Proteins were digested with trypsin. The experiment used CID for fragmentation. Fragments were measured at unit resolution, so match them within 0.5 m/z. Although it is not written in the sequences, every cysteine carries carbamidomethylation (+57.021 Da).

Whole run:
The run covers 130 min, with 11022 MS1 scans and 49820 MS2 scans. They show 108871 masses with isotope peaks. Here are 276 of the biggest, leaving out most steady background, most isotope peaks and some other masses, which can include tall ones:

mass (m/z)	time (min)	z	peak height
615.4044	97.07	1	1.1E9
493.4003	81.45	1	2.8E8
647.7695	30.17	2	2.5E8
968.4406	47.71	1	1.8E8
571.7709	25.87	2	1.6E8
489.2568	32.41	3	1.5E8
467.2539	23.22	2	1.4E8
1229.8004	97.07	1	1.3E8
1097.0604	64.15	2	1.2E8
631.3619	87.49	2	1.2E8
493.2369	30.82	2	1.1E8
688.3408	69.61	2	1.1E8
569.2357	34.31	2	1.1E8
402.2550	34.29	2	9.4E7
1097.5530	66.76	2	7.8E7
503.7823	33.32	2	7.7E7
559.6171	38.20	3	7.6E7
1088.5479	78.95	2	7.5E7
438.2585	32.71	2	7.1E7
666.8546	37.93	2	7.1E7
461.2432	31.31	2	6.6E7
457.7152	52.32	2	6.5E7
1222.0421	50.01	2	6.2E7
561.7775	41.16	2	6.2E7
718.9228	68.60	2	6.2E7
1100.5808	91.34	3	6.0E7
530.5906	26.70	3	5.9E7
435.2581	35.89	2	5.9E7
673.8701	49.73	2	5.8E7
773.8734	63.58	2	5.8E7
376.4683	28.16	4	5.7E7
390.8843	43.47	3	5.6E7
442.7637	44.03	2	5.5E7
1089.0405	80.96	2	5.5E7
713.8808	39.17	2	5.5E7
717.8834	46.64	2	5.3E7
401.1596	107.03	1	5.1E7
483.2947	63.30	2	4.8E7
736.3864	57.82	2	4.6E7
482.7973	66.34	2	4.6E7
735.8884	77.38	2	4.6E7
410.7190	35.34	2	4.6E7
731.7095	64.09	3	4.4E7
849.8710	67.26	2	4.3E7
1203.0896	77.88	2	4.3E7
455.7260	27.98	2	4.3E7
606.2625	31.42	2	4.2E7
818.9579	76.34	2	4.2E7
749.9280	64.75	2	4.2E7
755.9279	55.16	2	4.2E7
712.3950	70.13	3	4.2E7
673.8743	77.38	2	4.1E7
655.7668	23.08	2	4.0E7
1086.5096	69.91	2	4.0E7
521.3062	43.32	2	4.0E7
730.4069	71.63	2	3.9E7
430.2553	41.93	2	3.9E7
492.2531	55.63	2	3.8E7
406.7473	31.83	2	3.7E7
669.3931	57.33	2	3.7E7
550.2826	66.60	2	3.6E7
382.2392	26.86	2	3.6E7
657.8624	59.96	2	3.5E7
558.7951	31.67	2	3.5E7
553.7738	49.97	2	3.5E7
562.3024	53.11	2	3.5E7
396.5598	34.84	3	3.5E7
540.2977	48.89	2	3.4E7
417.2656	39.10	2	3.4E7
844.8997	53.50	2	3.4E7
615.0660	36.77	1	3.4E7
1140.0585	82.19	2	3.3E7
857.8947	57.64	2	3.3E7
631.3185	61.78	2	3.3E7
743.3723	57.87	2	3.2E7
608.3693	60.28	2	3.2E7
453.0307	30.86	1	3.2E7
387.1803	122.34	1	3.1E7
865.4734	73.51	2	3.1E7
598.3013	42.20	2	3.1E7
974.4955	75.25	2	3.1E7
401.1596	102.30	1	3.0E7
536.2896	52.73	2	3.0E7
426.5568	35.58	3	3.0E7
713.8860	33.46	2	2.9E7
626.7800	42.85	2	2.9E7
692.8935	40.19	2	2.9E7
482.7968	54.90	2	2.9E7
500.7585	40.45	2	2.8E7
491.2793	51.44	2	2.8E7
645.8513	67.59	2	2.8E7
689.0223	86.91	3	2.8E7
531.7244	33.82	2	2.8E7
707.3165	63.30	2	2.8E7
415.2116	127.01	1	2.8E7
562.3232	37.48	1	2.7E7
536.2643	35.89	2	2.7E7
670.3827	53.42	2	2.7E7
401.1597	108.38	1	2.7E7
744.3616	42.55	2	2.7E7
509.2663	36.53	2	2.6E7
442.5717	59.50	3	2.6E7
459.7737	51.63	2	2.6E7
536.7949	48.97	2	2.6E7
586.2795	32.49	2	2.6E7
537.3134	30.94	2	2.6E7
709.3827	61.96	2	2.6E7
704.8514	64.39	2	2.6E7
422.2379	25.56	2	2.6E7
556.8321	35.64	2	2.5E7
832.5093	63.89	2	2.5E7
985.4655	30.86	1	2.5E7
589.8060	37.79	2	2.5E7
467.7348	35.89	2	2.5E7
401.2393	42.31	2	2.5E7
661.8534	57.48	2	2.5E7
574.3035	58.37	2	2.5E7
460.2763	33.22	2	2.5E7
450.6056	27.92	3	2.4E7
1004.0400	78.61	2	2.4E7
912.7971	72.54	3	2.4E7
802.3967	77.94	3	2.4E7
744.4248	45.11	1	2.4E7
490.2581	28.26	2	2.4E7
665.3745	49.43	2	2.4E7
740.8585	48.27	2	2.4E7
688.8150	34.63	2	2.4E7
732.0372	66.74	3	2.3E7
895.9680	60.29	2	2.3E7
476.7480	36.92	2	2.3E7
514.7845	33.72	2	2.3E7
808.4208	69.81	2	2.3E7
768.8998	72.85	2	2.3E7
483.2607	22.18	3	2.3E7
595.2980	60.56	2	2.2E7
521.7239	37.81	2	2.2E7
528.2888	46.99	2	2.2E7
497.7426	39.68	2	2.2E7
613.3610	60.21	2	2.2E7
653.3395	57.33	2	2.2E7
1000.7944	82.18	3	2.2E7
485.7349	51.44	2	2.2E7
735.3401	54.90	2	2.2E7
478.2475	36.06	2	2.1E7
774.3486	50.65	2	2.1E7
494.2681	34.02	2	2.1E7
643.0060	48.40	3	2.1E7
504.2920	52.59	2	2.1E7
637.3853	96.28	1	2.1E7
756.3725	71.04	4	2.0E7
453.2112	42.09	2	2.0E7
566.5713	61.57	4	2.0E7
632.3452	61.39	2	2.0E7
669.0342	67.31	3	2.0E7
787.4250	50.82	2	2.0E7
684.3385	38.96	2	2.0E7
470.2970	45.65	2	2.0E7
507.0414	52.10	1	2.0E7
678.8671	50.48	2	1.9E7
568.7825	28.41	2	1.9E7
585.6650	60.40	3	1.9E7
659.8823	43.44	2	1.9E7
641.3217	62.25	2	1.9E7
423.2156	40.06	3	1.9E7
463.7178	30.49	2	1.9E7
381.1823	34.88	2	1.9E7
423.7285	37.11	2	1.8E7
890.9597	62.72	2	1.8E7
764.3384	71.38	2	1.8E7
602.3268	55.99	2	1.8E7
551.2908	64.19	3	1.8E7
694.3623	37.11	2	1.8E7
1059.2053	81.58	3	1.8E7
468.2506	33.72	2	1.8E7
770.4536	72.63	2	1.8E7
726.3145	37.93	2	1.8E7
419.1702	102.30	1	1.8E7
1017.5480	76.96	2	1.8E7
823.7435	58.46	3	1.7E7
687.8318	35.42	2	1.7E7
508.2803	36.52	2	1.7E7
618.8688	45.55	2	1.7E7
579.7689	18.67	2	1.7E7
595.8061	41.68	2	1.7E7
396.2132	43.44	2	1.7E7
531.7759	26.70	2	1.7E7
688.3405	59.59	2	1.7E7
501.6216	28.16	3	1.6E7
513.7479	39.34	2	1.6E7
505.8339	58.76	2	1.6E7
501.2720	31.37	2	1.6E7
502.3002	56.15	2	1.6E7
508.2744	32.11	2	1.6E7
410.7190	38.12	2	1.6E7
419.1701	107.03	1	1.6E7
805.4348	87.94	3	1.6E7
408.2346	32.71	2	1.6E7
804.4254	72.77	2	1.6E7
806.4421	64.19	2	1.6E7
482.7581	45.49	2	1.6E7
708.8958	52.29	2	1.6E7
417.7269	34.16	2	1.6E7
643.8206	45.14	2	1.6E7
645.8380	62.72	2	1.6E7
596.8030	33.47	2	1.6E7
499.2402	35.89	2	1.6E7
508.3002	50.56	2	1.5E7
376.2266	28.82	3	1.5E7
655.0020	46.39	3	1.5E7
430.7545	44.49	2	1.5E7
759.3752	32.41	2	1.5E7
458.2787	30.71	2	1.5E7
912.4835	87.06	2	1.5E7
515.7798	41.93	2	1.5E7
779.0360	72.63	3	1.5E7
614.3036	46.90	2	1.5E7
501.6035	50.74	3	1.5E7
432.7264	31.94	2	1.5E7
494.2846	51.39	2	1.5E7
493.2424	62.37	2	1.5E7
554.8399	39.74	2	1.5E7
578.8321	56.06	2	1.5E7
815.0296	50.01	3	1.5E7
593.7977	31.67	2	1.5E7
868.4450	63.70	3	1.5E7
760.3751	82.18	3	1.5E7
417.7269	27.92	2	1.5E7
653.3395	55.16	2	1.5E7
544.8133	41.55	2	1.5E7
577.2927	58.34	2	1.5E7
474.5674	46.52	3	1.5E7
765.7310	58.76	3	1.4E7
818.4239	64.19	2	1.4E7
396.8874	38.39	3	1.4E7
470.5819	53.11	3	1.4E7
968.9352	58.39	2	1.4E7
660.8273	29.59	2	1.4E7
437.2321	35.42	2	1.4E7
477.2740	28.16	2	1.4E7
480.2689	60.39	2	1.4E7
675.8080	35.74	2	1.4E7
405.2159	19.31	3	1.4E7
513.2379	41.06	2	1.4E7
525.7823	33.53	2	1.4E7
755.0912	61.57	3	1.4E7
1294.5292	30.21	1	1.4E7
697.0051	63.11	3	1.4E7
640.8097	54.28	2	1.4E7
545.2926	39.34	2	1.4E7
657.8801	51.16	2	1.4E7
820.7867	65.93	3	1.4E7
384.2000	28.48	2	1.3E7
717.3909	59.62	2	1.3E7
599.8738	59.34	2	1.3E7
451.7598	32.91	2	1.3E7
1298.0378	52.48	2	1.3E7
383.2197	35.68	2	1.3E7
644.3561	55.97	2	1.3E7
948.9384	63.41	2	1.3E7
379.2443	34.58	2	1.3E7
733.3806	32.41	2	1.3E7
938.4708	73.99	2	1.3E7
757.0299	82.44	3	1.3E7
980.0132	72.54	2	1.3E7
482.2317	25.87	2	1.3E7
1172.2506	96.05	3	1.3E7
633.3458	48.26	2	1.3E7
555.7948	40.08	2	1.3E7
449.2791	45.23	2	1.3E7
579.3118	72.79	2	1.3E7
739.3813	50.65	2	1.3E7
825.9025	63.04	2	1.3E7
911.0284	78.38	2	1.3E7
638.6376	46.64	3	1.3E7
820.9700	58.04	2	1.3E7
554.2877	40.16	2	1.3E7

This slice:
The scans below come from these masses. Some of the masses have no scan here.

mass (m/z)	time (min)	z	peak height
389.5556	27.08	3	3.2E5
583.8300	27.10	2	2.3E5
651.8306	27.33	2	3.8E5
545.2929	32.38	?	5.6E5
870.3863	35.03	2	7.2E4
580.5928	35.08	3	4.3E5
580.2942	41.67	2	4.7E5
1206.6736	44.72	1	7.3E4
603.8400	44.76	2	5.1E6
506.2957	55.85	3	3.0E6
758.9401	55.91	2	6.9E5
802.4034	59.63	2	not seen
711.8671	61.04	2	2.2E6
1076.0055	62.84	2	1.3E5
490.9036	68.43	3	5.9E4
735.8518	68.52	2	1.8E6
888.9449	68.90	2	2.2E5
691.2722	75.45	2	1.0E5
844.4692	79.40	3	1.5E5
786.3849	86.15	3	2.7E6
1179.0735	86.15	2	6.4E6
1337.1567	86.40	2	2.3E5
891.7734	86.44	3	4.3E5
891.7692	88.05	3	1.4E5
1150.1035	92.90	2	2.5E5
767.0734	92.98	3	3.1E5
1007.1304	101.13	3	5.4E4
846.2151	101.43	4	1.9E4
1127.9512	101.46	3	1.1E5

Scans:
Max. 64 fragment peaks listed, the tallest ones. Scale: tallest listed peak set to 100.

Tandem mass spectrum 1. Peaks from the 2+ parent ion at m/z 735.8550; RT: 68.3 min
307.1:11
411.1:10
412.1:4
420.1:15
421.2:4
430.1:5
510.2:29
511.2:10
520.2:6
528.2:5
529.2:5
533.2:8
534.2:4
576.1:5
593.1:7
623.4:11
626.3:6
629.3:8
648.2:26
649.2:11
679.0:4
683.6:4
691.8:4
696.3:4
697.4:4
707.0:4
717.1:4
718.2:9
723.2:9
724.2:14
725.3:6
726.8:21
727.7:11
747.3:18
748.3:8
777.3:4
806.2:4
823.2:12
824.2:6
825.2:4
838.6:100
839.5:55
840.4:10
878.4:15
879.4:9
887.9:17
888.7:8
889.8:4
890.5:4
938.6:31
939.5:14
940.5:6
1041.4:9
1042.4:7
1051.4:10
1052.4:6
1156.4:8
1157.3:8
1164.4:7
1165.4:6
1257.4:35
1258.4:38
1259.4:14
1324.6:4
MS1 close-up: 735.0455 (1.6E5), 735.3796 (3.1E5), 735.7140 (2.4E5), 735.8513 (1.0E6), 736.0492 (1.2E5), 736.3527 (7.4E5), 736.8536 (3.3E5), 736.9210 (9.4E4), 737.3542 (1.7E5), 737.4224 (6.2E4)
Fragment annotation:
m/z 307.1: y2
m/z 420.1: y3
m/z 533.2: y4
m/z 648.2: y5
m/z 747.3: y6
m/z 878.4: y7
m/z 1041.4: y8
m/z 1156.4: y9
m/z 1257.4: y10
m/z 629.3: y10(2+)
m/z 679.0: y11(2+)
m/z 430.1: b4
m/z 593.1: b5
m/z 724.2: b6
m/z 823.2: b7
m/z 1051.4: b9
m/z 1164.4: b10
m/z 1324.6: b11
m/z 576.1: b5-17
m/z 806.2: b7-17
m/z 696.3: a6
m/z 726.8: parent-18(2+)
m/z 421.2: y3 M+1
m/z 649.2: y5 M+1
m/z 725.3: b6 M+1
m/z 748.3: y6 M+1
m/z 824.2: b7 M+1
m/z 879.4: y7 M+1
m/z 1042.4: y8 M+1
m/z 1052.4: b9 M+1
m/z 1165.4: b10 M+1
Best candidate: NVTDYMVDIICK (0.99)

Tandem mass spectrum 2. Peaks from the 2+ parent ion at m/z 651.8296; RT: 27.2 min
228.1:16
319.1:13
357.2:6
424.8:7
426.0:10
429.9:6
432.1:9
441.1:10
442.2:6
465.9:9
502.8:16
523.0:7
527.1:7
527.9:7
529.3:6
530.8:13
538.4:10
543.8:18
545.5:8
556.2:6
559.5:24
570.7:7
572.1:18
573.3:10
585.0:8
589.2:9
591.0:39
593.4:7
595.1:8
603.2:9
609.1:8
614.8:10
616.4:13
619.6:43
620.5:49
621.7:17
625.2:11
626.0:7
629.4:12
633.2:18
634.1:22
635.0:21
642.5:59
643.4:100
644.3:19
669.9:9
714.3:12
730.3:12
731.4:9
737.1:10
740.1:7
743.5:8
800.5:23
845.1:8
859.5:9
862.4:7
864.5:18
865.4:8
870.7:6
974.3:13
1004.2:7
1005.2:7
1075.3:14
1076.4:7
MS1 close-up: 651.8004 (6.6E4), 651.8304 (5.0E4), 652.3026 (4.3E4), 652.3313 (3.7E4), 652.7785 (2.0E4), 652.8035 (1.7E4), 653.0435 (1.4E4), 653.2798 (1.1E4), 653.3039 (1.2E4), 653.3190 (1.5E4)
Fragment annotation:
m/z 319.1: y3
m/z 432.1: y4
m/z 643.4: y6
m/z 730.3: y7
m/z 859.5: y8
m/z 974.3: y9
m/z 1075.3: y10
m/z 538.4: y10(2+)
m/z 228.1: b2
m/z 556.2: b5-17
m/z 740.1: b7-17
m/z 642.5: parent-18(2+)
m/z 644.3: y6 M+1
m/z 1076.4: y10 M+1
Best candidate: LNTDESPNIATK (0.99)

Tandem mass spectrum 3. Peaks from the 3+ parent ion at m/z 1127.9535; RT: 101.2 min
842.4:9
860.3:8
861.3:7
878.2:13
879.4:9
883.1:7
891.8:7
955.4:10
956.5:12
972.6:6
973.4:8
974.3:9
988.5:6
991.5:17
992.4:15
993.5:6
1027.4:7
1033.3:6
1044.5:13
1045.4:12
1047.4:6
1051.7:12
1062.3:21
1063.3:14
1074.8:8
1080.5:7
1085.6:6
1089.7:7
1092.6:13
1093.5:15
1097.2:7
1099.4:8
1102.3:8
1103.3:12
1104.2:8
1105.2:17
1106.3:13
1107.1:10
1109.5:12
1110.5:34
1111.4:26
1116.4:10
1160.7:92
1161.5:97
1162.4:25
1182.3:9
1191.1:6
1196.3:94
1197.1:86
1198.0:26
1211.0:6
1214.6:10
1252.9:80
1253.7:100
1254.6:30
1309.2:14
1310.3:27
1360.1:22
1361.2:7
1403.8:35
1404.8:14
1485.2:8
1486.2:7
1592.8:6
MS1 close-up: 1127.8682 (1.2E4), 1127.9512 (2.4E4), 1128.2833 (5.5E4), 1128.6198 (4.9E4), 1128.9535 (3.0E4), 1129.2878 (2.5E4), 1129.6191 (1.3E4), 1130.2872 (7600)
Fragment annotation:
m/z 1044.5: y9
m/z 1160.7: y22(2+)
m/z 1196.3: y23(2+)
m/z 1252.9: y24(2+)
m/z 1360.1: y26(2+)
m/z 1403.8: y27(2+)
m/z 878.2: b8
m/z 991.5: b9
m/z 1062.3: b10
m/z 860.3: b8-18
m/z 974.3: b9-17
m/z 955.4: y8-18 or b19-18(2+)
m/z 879.4: b8 M+1
m/z 1063.3: b10 M+1
Best candidate: VVSQYSTLLAPLAVDAVLSVVDPAKPDMVDLR (0.90)

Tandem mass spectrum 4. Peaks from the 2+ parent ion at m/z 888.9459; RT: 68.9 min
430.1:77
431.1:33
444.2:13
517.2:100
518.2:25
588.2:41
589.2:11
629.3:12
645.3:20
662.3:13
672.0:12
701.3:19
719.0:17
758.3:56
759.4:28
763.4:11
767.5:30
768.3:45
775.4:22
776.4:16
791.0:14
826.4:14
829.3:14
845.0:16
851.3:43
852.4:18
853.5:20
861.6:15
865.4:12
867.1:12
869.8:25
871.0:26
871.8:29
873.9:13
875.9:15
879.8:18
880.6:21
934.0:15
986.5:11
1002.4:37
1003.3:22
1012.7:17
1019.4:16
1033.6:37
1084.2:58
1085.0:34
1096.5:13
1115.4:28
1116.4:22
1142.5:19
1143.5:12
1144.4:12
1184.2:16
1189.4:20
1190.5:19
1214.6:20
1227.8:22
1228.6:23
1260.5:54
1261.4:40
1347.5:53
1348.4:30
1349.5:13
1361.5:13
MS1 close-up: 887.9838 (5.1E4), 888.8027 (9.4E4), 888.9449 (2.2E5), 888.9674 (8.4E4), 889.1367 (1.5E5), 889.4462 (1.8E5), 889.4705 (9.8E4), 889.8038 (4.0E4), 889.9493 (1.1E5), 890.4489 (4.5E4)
Fragment annotation:
m/z 430.1: y4
m/z 517.2: y5
m/z 588.2: y6
m/z 701.3: y7
m/z 758.3: y8
m/z 444.2: y9(2+)
m/z 1002.4: y10
m/z 1115.4: y11
m/z 1214.6: y12
m/z 1361.5: y13
m/z 662.3: b6
m/z 775.4: b7
m/z 1019.4: b9
m/z 1189.4: b11
m/z 1260.5: b12
m/z 1347.5: b13
m/z 645.3: b6-17
m/z 879.8: parent-18(2+)
m/z 518.2: y5 M+1
m/z 589.2: y6 M+1
m/z 759.4: y8 M+1
m/z 1003.3: y10 M+1
m/z 1116.4: y11 M+1
m/z 1190.5: b11 M+1
m/z 1261.4: b12 M+1
m/z 1348.4: b13 M+1
Best candidate: MNVAFVLDEGLASPGEK (0.99)

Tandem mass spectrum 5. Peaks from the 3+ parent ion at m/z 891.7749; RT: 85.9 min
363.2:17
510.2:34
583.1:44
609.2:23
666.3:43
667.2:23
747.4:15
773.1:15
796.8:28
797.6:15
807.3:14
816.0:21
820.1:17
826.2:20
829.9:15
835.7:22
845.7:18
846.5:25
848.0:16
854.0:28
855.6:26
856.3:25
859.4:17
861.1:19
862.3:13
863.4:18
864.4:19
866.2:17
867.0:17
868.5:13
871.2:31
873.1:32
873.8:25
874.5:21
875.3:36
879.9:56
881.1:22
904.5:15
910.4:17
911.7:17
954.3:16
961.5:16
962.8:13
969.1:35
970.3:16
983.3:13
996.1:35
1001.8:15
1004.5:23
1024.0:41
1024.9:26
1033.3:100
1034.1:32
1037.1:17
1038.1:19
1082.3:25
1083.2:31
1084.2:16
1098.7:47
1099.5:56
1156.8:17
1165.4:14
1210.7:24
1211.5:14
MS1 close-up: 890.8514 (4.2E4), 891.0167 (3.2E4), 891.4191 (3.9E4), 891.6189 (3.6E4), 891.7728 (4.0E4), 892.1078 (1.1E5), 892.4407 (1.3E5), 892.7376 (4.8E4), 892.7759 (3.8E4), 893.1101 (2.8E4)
Fragment annotation:
m/z 363.2: y3
m/z 510.2: y4
m/z 609.2: y5
m/z 666.3: y6
m/z 983.3: y9
m/z 904.5: y18(2+)
m/z 583.1: b5
m/z 866.2: b7
m/z 845.7: b16(2+)
m/z 910.4: b17(2+)
m/z 1004.5: b19(2+)
m/z 1033.3: b20(2+)
m/z 1024.0: b20-18(2+)
m/z 1082.3: y10 or b21(2+)
m/z 667.2: y6 M+1
Best candidate: NPEEIPWGQAGAEIVVESTGVFTDK (0.90)

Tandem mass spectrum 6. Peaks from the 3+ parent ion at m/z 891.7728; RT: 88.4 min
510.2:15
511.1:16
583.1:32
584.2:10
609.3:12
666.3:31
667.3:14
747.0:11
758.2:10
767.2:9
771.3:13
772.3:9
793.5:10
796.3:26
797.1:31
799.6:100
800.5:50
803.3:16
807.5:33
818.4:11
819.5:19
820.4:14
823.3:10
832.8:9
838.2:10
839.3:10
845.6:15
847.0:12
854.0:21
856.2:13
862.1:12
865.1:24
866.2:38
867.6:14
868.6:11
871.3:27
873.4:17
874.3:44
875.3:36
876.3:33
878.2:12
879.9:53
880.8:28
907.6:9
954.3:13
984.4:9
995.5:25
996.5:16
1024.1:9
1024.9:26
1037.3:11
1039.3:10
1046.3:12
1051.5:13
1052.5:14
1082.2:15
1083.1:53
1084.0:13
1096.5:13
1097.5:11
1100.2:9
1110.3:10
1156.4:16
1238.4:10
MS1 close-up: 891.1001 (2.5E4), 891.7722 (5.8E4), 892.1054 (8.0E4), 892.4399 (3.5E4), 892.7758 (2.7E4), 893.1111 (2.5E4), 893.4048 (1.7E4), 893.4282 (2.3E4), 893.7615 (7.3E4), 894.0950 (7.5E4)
The same precursor as scan 5, but 2 min later. The peaks in common include that scan's b5, b7, y4, y5 and y6.
Fragment annotation:
m/z 510.2: y4
m/z 609.3: y5
m/z 666.3: y6
m/z 767.2: y7
m/z 583.1: b5
m/z 866.2: b7
m/z 1051.5: b9
m/z 747.0: b14(2+)
m/z 796.3: b15(2+)
m/z 584.2: b5 M+1
m/z 667.3: y6 M+1
Best candidate: NPEEIPWGQAGAEIVVESTGVFTDK (0.90)

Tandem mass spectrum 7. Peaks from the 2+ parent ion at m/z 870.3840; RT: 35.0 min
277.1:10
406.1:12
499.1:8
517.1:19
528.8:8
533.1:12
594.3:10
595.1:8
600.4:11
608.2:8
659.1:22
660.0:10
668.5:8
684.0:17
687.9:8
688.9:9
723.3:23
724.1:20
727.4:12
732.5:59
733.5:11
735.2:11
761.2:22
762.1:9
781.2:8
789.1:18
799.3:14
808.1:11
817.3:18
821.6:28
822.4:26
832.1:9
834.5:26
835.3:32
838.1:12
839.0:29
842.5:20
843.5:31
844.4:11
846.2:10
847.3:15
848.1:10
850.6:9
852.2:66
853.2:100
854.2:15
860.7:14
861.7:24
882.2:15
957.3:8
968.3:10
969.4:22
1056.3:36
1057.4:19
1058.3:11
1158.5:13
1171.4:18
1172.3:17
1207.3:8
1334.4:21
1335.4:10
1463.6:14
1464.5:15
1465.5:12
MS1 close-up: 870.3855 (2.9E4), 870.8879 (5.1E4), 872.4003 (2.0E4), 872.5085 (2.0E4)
Fragment annotation:
m/z 533.1: y4
m/z 735.2: y6
m/z 882.2: y7
m/z 969.4: y8
m/z 1056.3: y9
m/z 528.8: y9(2+)
m/z 1171.4: y10
m/z 1334.4: y11
m/z 1463.6: y12
m/z 732.5: y12(2+)
m/z 277.1: b2
m/z 406.1: b3
m/z 1207.3: b10
m/z 1057.4: y9 M+1
m/z 1335.4: y11 M+1
m/z 1464.5: y12 M+1
Best candidate: YIEYDSSFSDEEKK (0.99)

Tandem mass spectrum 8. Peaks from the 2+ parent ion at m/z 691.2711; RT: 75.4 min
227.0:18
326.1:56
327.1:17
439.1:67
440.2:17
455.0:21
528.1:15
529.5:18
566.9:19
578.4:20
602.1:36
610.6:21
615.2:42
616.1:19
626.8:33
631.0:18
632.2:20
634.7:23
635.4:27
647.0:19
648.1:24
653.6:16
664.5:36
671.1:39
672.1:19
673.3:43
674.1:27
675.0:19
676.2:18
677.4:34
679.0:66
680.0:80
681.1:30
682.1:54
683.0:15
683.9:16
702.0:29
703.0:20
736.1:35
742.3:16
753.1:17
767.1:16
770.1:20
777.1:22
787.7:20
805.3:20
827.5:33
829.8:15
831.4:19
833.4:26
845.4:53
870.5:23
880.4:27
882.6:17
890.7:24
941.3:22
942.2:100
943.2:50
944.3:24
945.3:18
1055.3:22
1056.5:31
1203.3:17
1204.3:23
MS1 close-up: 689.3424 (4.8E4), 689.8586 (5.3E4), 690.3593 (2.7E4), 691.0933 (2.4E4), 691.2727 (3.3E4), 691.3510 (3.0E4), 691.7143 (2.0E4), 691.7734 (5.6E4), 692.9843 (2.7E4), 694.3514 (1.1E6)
Fragment annotation:
m/z 455.0: y3
m/z 615.2: y4
m/z 702.0: y5
m/z 833.4: y6
m/z 680.0: b5
m/z 767.1: b6
m/z 1203.3: b9
m/z 682.1: parent-18(2+)
m/z 616.1: y4 M+1
m/z 681.1: b5 M+1
Best candidate: FQSWMSCYLC (0.90)

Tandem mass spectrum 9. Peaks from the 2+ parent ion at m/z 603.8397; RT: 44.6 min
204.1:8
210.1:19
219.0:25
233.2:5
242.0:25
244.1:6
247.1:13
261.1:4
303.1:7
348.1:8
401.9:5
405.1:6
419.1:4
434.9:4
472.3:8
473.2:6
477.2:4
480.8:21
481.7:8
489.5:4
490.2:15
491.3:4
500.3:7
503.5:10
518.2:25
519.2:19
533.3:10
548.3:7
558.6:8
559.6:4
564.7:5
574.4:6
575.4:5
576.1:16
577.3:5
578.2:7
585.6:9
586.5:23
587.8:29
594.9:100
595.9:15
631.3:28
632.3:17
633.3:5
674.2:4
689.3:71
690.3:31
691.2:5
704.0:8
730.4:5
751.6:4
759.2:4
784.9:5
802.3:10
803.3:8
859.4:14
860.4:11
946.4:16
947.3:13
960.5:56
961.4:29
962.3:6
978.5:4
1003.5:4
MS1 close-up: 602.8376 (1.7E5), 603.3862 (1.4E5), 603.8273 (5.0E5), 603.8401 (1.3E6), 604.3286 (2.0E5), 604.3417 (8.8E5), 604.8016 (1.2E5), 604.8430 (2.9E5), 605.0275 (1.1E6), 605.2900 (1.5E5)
Fragment annotation:
m/z 204.1: y2
m/z 303.1: y3
m/z 533.3: y5
m/z 632.3: y6
m/z 689.3: y7
m/z 802.3: y8
m/z 859.4: y9
m/z 960.5: y10
m/z 480.8: y10(2+)
m/z 247.1: b2
m/z 348.1: b3
m/z 405.1: b4
m/z 518.2: b5
m/z 674.2: b7
m/z 1003.5: b10
m/z 500.3: b5-18
m/z 219.0: a2
m/z 490.2: a5
m/z 594.9: parent-18(2+)
m/z 633.3: y6 M+1
m/z 690.3: y7 M+1
m/z 961.4: y10 M+1
Best candidate: FVTGIGVETVGK (0.99)

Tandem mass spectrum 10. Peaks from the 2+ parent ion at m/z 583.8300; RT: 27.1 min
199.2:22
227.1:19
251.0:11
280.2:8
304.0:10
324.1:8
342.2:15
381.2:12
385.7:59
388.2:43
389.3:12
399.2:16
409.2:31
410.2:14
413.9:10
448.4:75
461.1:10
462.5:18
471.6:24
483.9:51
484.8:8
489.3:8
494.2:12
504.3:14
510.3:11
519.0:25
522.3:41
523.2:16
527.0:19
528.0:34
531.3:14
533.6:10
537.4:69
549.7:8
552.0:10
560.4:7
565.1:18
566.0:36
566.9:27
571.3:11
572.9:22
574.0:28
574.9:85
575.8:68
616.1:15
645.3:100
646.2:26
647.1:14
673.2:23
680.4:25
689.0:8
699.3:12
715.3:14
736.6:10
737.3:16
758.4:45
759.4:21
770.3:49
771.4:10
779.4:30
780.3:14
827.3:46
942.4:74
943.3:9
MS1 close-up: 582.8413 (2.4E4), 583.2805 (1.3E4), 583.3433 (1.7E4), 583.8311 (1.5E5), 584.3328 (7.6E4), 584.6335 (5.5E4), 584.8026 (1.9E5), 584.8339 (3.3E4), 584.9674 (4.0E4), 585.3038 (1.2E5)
Fragment annotation:
m/z 388.2: y4
m/z 645.3: y7
m/z 758.4: y8
m/z 448.4: y9(2+)
m/z 483.9: y10(2+)
m/z 409.2: b4
m/z 522.3: b5
m/z 779.4: b8
m/z 504.3: b5-18
m/z 494.2: a5
m/z 381.2: a4 or b8-18(2+)
m/z 574.9: parent-18(2+)
m/z 389.3: y4 M+1
m/z 523.2: b5 M+1
m/z 646.2: y7 M+1
m/z 759.4: y8 M+1
m/z 780.3: b8 M+1
Best candidate: ISAHIAADVAAK (0.99)

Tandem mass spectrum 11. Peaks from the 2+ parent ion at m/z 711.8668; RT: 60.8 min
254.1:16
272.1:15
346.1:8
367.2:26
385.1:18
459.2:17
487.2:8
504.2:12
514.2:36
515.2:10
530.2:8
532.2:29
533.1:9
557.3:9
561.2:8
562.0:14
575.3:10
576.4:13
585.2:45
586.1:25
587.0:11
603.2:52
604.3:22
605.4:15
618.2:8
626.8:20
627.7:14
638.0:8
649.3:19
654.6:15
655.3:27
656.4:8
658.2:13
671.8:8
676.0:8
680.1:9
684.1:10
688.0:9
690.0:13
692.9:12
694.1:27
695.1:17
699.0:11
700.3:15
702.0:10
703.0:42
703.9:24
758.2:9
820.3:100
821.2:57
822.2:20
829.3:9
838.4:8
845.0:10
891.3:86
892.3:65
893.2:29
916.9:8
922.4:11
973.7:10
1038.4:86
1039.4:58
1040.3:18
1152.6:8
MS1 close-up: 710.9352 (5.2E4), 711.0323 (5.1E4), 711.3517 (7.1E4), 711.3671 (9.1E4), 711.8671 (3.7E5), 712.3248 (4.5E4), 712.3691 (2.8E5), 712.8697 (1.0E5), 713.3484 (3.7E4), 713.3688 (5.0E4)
Fragment annotation:
m/z 820.3: y7
m/z 891.3: y8
m/z 1038.4: y9
m/z 576.4: y10(2+)
m/z 626.8: y11(2+)
m/z 272.1: b3
m/z 385.1: b4
m/z 532.2: b5
m/z 603.2: b6
m/z 700.3: b7
m/z 254.1: b3-18
m/z 367.2: b4-18
m/z 514.2: b5-18
m/z 585.2: b6-18
m/z 504.2: a5
m/z 703.0: parent-18(2+)
m/z 515.2: b5-18 M+1
m/z 533.1: b5 M+1
m/z 604.3: b6 M+1
m/z 821.2: y7 M+1
m/z 1039.4: y9 M+1
Best candidate: GLTIFAPNDEAFK (0.95)

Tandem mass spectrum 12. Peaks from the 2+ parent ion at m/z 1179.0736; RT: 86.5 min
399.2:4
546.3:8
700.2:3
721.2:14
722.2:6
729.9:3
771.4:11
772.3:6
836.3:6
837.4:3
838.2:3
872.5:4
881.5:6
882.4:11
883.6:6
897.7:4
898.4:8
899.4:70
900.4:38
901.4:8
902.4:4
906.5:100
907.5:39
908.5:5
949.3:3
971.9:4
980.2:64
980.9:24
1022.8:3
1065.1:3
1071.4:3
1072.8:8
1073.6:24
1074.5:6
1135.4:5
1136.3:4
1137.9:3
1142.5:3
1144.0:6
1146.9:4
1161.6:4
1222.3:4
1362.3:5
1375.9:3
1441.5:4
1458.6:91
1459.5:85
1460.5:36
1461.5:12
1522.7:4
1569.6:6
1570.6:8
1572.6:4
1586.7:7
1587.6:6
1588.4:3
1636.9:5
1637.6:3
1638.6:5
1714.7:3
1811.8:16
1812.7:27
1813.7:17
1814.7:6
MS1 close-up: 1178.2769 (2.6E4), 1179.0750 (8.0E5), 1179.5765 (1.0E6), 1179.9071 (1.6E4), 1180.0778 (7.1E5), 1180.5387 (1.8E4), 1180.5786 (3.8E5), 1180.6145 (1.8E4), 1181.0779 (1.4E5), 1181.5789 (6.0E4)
Fragment annotation:
m/z 721.2: y7
m/z 836.3: y8
m/z 949.3: y9
m/z 1135.4: y10
m/z 1458.6: y13
m/z 729.9: y13(2+)
m/z 1586.7: y14
m/z 1714.7: y16
m/z 1811.8: y17
m/z 906.5: y17(2+)
m/z 980.2: y18(2+)
m/z 399.2: b3
m/z 546.3: b4
m/z 700.2: b6
m/z 771.4: b7
m/z 899.4: b8
m/z 1636.9: b14
m/z 1441.5: y13-17
m/z 1569.6: y14-17
m/z 881.5: b8-18
m/z 882.4: b8-17
m/z 722.2: y7 M+1
m/z 772.3: b7 M+1
m/z 837.4: y8 M+1
m/z 900.4: b8 M+1
m/z 1136.3: y10 M+1
m/z 1459.5: y13 M+1
m/z 1587.6: y14 M+1
Best candidate: LVWFPGAQPPEWLDGSMVGDR (0.99)

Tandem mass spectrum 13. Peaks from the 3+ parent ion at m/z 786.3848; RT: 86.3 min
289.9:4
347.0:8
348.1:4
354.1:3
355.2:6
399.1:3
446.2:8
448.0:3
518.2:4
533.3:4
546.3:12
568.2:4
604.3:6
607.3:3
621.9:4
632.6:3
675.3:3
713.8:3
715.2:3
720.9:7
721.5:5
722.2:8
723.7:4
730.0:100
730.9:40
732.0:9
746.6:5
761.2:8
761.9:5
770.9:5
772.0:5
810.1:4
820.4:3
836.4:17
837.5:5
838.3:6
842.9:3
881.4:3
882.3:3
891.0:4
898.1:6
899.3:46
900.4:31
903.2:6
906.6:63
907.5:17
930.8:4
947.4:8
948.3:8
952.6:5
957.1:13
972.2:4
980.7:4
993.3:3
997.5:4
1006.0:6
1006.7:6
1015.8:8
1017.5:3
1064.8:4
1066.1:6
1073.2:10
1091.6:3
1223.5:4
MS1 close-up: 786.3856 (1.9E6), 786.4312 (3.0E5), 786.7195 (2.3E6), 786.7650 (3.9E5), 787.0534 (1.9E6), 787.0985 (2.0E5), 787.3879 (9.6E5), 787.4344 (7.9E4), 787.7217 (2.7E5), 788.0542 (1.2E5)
Same neutral mass as scan 12, in a different charge state and at about the same time. The peaks in common include scan 12's b3, b4, b8, y8, y13(2+) and y17(2+).
Fragment annotation:
m/z 289.9: y2
m/z 347.0: y3
m/z 446.2: y4
m/z 836.4: y8
m/z 568.2: y10(2+)
m/z 730.0: y13(2+)
m/z 906.6: y17(2+)
m/z 1073.2: y19(2+)
m/z 399.1: b3
m/z 546.3: b4
m/z 899.3: b8
m/z 881.4: b8-18
m/z 837.5: y8 M+1
m/z 900.4: b8 M+1
Best candidate: LVWFPGAQPPEWLDGSMVGDR (0.99)

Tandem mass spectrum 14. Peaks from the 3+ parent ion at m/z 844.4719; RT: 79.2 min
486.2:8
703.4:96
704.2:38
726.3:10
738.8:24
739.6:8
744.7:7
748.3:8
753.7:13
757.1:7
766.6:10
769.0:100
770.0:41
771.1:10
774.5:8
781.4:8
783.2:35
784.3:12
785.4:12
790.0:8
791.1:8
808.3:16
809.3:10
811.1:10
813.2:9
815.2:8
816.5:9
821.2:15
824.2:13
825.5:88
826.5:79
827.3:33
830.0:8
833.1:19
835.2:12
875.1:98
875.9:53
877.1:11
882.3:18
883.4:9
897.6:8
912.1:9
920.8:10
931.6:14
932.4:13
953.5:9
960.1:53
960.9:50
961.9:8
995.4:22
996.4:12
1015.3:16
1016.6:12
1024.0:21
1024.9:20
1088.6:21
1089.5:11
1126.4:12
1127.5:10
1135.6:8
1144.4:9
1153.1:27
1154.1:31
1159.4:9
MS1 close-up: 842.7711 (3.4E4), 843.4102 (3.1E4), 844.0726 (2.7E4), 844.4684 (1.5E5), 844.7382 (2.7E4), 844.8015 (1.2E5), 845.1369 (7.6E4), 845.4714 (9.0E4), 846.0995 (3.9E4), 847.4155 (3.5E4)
Fragment annotation:
m/z 703.4: y14(2+)
m/z 769.0: y15(2+)
m/z 825.5: y16(2+)
m/z 875.1: y17(2+)
m/z 931.6: y18(2+)
m/z 960.1: y19(2+)
m/z 1024.0: y20(2+)
m/z 1088.6: y21(2+)
m/z 1153.1: y22(2+)
m/z 783.2: b7
m/z 882.3: b8
m/z 995.4: b9
m/z 1126.4: b10
m/z 784.3: b7 M+1
m/z 883.4: b8 M+1
m/z 996.4: b9 M+1
m/z 1127.5: b10 M+1
Best candidate: LIEEQGIVLMPGVQDALSAAIVHK (0.90)

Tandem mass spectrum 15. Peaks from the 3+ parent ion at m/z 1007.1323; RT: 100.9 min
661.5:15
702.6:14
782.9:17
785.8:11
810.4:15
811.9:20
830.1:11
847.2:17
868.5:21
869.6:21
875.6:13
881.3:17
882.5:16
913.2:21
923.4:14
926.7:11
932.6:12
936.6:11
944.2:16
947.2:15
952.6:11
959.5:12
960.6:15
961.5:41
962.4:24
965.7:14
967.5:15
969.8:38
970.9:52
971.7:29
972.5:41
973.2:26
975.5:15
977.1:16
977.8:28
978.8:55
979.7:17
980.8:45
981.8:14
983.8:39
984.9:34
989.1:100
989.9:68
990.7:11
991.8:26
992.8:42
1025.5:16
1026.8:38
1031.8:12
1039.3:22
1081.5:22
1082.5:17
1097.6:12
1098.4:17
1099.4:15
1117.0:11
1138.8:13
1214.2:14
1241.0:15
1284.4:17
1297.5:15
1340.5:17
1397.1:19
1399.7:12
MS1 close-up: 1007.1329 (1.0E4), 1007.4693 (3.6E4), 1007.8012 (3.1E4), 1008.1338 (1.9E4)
Fragment annotation:
m/z 810.4: y6
m/z 881.3: y7
m/z 1081.5: y9
m/z 811.9: y14(2+)
m/z 868.5: y15(2+)
m/z 961.5: y16(2+)
m/z 1025.5: y17(2+)
m/z 1098.4: b10
m/z 969.8: b17(2+)
m/z 952.6: b9-18 or y16-18(2+)
m/z 1082.5: y9 M+1
m/z 1099.4: b10 M+1
Best candidate: IEDAIDEAIQWLDANQLAEADEFEDR (0.90)

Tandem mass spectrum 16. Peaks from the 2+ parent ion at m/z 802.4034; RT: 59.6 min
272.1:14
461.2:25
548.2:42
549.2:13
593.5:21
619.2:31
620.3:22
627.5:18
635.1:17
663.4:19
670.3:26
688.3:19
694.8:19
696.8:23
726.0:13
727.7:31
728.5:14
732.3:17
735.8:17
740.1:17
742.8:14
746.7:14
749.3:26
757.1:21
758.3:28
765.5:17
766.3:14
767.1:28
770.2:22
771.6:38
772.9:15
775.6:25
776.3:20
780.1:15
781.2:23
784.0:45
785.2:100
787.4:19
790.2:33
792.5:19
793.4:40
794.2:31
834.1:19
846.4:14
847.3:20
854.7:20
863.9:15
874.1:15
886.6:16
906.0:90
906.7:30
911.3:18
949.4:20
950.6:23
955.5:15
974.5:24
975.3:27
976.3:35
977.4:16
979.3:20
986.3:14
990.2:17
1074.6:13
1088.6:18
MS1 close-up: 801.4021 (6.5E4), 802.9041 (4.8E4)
Fragment annotation:
m/z 461.2: y4
m/z 548.2: y5
m/z 619.2: y6
m/z 732.3: y7
m/z 846.4: y8
m/z 975.3: y9
m/z 1074.6: y10
m/z 758.3: b7
m/z 793.4: parent-18(2+)
m/z 549.2: y5 M+1
Best candidate: VIDDSVENLASGAWK (0.99)

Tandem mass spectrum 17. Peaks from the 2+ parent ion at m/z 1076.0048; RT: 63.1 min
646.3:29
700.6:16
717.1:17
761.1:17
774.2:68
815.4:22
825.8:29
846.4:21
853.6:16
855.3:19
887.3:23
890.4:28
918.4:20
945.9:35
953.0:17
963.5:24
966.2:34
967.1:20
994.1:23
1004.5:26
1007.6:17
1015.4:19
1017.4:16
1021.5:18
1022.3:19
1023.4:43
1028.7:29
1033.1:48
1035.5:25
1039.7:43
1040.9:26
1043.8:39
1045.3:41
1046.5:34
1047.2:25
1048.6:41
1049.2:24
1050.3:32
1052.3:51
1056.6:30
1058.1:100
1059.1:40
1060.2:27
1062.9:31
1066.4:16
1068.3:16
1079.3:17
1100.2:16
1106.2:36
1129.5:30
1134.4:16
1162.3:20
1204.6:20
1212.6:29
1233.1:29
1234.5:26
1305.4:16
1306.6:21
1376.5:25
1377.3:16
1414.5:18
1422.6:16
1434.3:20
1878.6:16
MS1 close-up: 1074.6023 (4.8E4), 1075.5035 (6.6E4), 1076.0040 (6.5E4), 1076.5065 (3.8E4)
Fragment annotation:
m/z 646.3: y5
m/z 774.2: y7
m/z 887.3: y8
m/z 1047.2: y9
m/z 1162.3: y10
m/z 846.4: b7
m/z 1376.5: b12
m/z 1878.6: b17
m/z 717.1: y6 or b6
m/z 1066.4: parent-18(2+)
m/z 1377.3: b12 M+1
Best candidate: IISQFQEAADCLGADCVPR as its M+1 isotope (0.99)

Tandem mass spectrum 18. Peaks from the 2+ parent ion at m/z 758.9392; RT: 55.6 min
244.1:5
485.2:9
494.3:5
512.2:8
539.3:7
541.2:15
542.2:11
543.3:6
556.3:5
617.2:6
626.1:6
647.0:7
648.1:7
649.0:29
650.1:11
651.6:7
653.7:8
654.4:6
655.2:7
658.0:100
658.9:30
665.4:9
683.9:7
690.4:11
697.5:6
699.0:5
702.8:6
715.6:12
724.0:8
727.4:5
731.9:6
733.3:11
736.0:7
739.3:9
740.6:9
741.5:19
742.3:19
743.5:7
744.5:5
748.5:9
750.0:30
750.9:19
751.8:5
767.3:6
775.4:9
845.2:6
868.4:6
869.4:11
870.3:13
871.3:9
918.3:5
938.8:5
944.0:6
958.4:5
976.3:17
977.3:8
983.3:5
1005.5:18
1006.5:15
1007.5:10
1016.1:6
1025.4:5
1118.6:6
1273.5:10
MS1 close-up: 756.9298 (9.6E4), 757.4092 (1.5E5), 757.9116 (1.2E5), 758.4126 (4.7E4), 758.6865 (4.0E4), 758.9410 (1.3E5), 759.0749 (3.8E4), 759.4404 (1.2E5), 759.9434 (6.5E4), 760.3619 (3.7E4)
Fragment annotation:
m/z 541.2: y5
m/z 767.3: y7
m/z 868.4: y8
m/z 1005.5: y9
m/z 1118.6: y10
m/z 658.0: y12(2+)
m/z 512.2: b5
m/z 649.0: b6
m/z 976.3: b9
m/z 1273.5: b12
m/z 845.2: b8-18
m/z 958.4: b9-18
m/z 750.0: parent-18(2+)
m/z 650.1: b6 M+1
m/z 977.3: b9 M+1
m/z 1006.5: y9 M+1
Best candidate: SDPVIHTLLPLSPK (0.99)

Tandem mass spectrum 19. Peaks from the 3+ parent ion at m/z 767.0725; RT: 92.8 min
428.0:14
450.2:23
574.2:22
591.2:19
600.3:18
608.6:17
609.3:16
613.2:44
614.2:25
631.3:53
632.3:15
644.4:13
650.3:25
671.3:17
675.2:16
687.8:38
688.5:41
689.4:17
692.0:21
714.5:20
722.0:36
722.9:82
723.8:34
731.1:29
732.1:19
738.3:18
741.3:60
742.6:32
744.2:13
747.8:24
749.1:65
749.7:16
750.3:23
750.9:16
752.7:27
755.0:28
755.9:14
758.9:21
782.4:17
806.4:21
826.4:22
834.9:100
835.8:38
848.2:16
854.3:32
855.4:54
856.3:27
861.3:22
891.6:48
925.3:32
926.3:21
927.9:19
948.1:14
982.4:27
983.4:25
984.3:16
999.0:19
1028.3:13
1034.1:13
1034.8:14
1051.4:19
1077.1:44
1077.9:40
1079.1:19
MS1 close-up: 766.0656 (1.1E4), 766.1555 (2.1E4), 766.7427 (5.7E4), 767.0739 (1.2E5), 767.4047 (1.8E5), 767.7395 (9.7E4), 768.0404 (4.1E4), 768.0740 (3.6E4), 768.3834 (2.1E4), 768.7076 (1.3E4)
Fragment annotation:
m/z 450.2: y4
m/z 613.2: y5
m/z 741.3: y6
m/z 854.3: y7
m/z 982.4: y9
m/z 749.1: y14(2+)
m/z 806.4: y15(2+)
m/z 834.9: y16(2+)
m/z 891.6: y17(2+)
m/z 948.1: y18(2+)
m/z 631.3: b6
m/z 687.8: b14(2+)
m/z 999.0: b19(2+)
m/z 1077.1: b21(2+)
m/z 925.3: y8 or b18(2+)
m/z 632.3: b6 M+1
Best candidate: GISFLLGDLDASQGALQYFGVK (0.99)

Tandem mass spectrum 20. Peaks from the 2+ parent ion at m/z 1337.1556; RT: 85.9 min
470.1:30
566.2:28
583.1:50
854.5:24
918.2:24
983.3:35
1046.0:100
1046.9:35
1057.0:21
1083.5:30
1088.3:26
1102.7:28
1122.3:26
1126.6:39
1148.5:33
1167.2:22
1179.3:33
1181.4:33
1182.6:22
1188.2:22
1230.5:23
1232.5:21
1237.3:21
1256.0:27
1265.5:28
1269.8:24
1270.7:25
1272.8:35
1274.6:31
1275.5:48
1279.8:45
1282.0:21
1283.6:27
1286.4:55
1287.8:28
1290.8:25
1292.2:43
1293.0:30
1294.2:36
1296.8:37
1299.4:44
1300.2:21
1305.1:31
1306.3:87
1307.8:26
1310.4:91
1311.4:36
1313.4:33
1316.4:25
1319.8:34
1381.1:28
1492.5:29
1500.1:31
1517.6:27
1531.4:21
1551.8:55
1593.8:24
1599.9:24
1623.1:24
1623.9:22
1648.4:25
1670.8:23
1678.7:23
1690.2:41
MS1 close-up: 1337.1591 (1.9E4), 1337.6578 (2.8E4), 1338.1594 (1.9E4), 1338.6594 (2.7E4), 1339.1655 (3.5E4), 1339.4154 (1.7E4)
Fragment annotation:
m/z 983.3: y9
m/z 1181.4: y11
m/z 1551.8: y15
m/z 1046.0: y20(2+)
m/z 1102.7: y21(2+)
m/z 1167.2: y22(2+)
m/z 470.1: b4
m/z 583.1: b5
m/z 1122.3: b10
m/z 1179.3: b11
m/z 1492.5: b14
m/z 566.2: b5-17
m/z 1232.5: b12-18
m/z 1182.6: y11 M+1
Best candidate: NPEEIPWGQAGAEIVVESTGVFTDK (0.90)

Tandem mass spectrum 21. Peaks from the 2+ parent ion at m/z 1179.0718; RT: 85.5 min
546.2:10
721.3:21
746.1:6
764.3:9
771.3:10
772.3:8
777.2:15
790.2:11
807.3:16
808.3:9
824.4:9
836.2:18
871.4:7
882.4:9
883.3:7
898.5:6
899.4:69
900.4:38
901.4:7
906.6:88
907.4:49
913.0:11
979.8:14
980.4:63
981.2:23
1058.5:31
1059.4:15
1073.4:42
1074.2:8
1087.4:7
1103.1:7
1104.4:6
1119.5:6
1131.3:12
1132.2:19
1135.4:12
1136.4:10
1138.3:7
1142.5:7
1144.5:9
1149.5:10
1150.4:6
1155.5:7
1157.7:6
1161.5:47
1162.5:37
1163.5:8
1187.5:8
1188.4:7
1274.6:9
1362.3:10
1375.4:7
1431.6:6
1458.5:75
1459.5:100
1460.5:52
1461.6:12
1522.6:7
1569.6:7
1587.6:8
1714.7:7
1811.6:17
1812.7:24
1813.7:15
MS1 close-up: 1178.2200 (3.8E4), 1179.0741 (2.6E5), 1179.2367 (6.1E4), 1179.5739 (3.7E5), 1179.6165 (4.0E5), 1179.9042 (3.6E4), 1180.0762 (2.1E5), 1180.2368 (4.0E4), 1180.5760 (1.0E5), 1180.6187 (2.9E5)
The same neutral mass as scan 13, in a different charge state. The peaks in common include that scan's b4, b8, y8, y17(2+) and y19(2+).
Fragment annotation:
m/z 721.3: y7
m/z 836.2: y8
m/z 1135.4: y10
m/z 1458.5: y13
m/z 1714.7: y16
m/z 1811.6: y17
m/z 906.6: y17(2+)
m/z 980.4: y18(2+)
m/z 1073.4: y19(2+)
m/z 546.2: b4
m/z 771.3: b7
m/z 899.4: b8
m/z 1569.6: y14-17
m/z 882.4: b8-17
m/z 871.4: a8
m/z 900.4: b8 M+1
m/z 1136.4: y10 M+1
m/z 1812.7: y17 M+1
Best candidate: LVWFPGAQPPEWLDGSMVGDR (0.90)

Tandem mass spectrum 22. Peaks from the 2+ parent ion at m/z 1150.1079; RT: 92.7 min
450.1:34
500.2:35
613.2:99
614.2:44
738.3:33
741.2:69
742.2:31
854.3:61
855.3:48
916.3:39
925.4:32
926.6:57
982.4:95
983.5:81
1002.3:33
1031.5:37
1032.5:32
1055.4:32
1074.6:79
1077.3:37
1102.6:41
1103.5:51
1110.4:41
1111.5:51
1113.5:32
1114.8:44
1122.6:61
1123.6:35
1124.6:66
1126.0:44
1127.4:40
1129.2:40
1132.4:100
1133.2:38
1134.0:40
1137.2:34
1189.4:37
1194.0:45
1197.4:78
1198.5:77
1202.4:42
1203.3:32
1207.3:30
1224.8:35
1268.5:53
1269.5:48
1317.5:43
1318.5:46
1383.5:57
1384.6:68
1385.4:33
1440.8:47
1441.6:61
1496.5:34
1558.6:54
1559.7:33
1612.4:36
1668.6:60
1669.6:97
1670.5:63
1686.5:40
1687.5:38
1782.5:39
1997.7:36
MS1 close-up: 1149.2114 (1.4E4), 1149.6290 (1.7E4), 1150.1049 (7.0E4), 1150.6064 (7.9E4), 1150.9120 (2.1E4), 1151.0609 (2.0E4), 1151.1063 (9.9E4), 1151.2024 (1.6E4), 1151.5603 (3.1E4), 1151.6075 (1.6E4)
Same neutral mass as scan 19, in a different charge state and at about the same time. Shared peaks include that scan's y4, y5, y6, y7 and y9.
Fragment annotation:
m/z 450.1: y4
m/z 613.2: y5
m/z 741.2: y6
m/z 854.3: y7
m/z 925.4: y8
m/z 982.4: y9
m/z 1110.4: y10
m/z 1197.4: y11
m/z 1268.5: y12
m/z 1383.5: y13
m/z 1496.5: y14
m/z 1668.6: y16
m/z 916.3: b9
m/z 1031.5: b10
m/z 1102.6: b11
m/z 1189.4: b12
m/z 1317.5: b13
m/z 1558.6: b16
m/z 614.2: y5 M+1
m/z 742.2: y6 M+1
m/z 1269.5: y12 M+1
m/z 1559.7: b16 M+1
Best candidate: GISFLLGDLDASQGALQYFGVK (0.99)

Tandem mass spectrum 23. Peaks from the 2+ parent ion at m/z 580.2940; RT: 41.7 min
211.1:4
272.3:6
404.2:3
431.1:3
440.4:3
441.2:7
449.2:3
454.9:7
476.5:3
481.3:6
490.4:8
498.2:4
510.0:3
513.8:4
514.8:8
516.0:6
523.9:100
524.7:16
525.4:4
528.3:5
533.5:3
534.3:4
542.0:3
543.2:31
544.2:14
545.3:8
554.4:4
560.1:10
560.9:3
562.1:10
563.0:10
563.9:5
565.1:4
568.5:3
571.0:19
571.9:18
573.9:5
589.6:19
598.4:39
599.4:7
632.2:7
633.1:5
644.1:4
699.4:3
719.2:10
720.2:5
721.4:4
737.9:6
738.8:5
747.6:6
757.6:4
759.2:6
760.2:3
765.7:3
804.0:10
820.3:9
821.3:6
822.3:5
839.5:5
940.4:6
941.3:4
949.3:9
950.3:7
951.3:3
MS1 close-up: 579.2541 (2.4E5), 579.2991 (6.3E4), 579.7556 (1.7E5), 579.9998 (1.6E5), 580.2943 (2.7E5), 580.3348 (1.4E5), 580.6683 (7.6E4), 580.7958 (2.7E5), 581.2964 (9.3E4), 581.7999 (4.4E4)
Fragment annotation:
m/z 404.2: y3
m/z 632.2: y5
m/z 719.2: y6
m/z 820.3: y7
m/z 949.3: y8
m/z 523.9: y9(2+)
m/z 211.1: b2
m/z 441.2: b4
m/z 514.8: y9-18(2+)
m/z 571.0: parent-18(2+)
m/z 720.2: y6 M+1
m/z 950.3: y8 M+1
Best candidate: LPETSPMWAK (0.99)

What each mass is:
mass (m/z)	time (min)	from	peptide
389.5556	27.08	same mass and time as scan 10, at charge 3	ISAHIAADVAAK
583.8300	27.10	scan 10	ISAHIAADVAAK
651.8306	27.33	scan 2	LNTDESPNIATK
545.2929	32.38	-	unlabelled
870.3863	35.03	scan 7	YIEYDSSFSDEEKK
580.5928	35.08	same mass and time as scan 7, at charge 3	YIEYDSSFSDEEKK
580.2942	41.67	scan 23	LPETSPMWAK
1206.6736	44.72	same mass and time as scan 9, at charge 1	FVTGIGVETVGK
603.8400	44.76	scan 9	FVTGIGVETVGK
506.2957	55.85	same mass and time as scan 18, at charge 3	SDPVIHTLLPLSPK
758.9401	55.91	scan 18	SDPVIHTLLPLSPK
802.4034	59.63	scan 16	VIDDSVENLASGAWK
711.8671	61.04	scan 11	GLTIFAPNDEAFK
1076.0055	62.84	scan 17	IISQFQEAADCLGADCVPR as its M+1 isotope
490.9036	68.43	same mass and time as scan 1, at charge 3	NVTDYMVDIICK
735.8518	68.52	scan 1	NVTDYMVDIICK
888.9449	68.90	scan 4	MNVAFVLDEGLASPGEK
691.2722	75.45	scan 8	FQSWMSCYLC
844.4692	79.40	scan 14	LIEEQGIVLMPGVQDALSAAIVHK
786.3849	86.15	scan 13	LVWFPGAQPPEWLDGSMVGDR
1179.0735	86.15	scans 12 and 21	LVWFPGAQPPEWLDGSMVGDR
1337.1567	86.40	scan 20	NPEEIPWGQAGAEIVVESTGVFTDK
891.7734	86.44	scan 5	NPEEIPWGQAGAEIVVESTGVFTDK
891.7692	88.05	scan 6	NPEEIPWGQAGAEIVVESTGVFTDK
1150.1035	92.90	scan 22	GISFLLGDLDASQGALQYFGVK
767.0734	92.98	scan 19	GISFLLGDLDASQGALQYFGVK
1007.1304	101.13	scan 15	IEDAIDEAIQWLDANQLAEADEFEDR
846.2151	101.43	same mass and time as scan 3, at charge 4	VVSQYSTLLAPLAVDAVLSVVDPAKPDMVDLR
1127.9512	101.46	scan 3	VVSQYSTLLAPLAVDAVLSVVDPAKPDMVDLR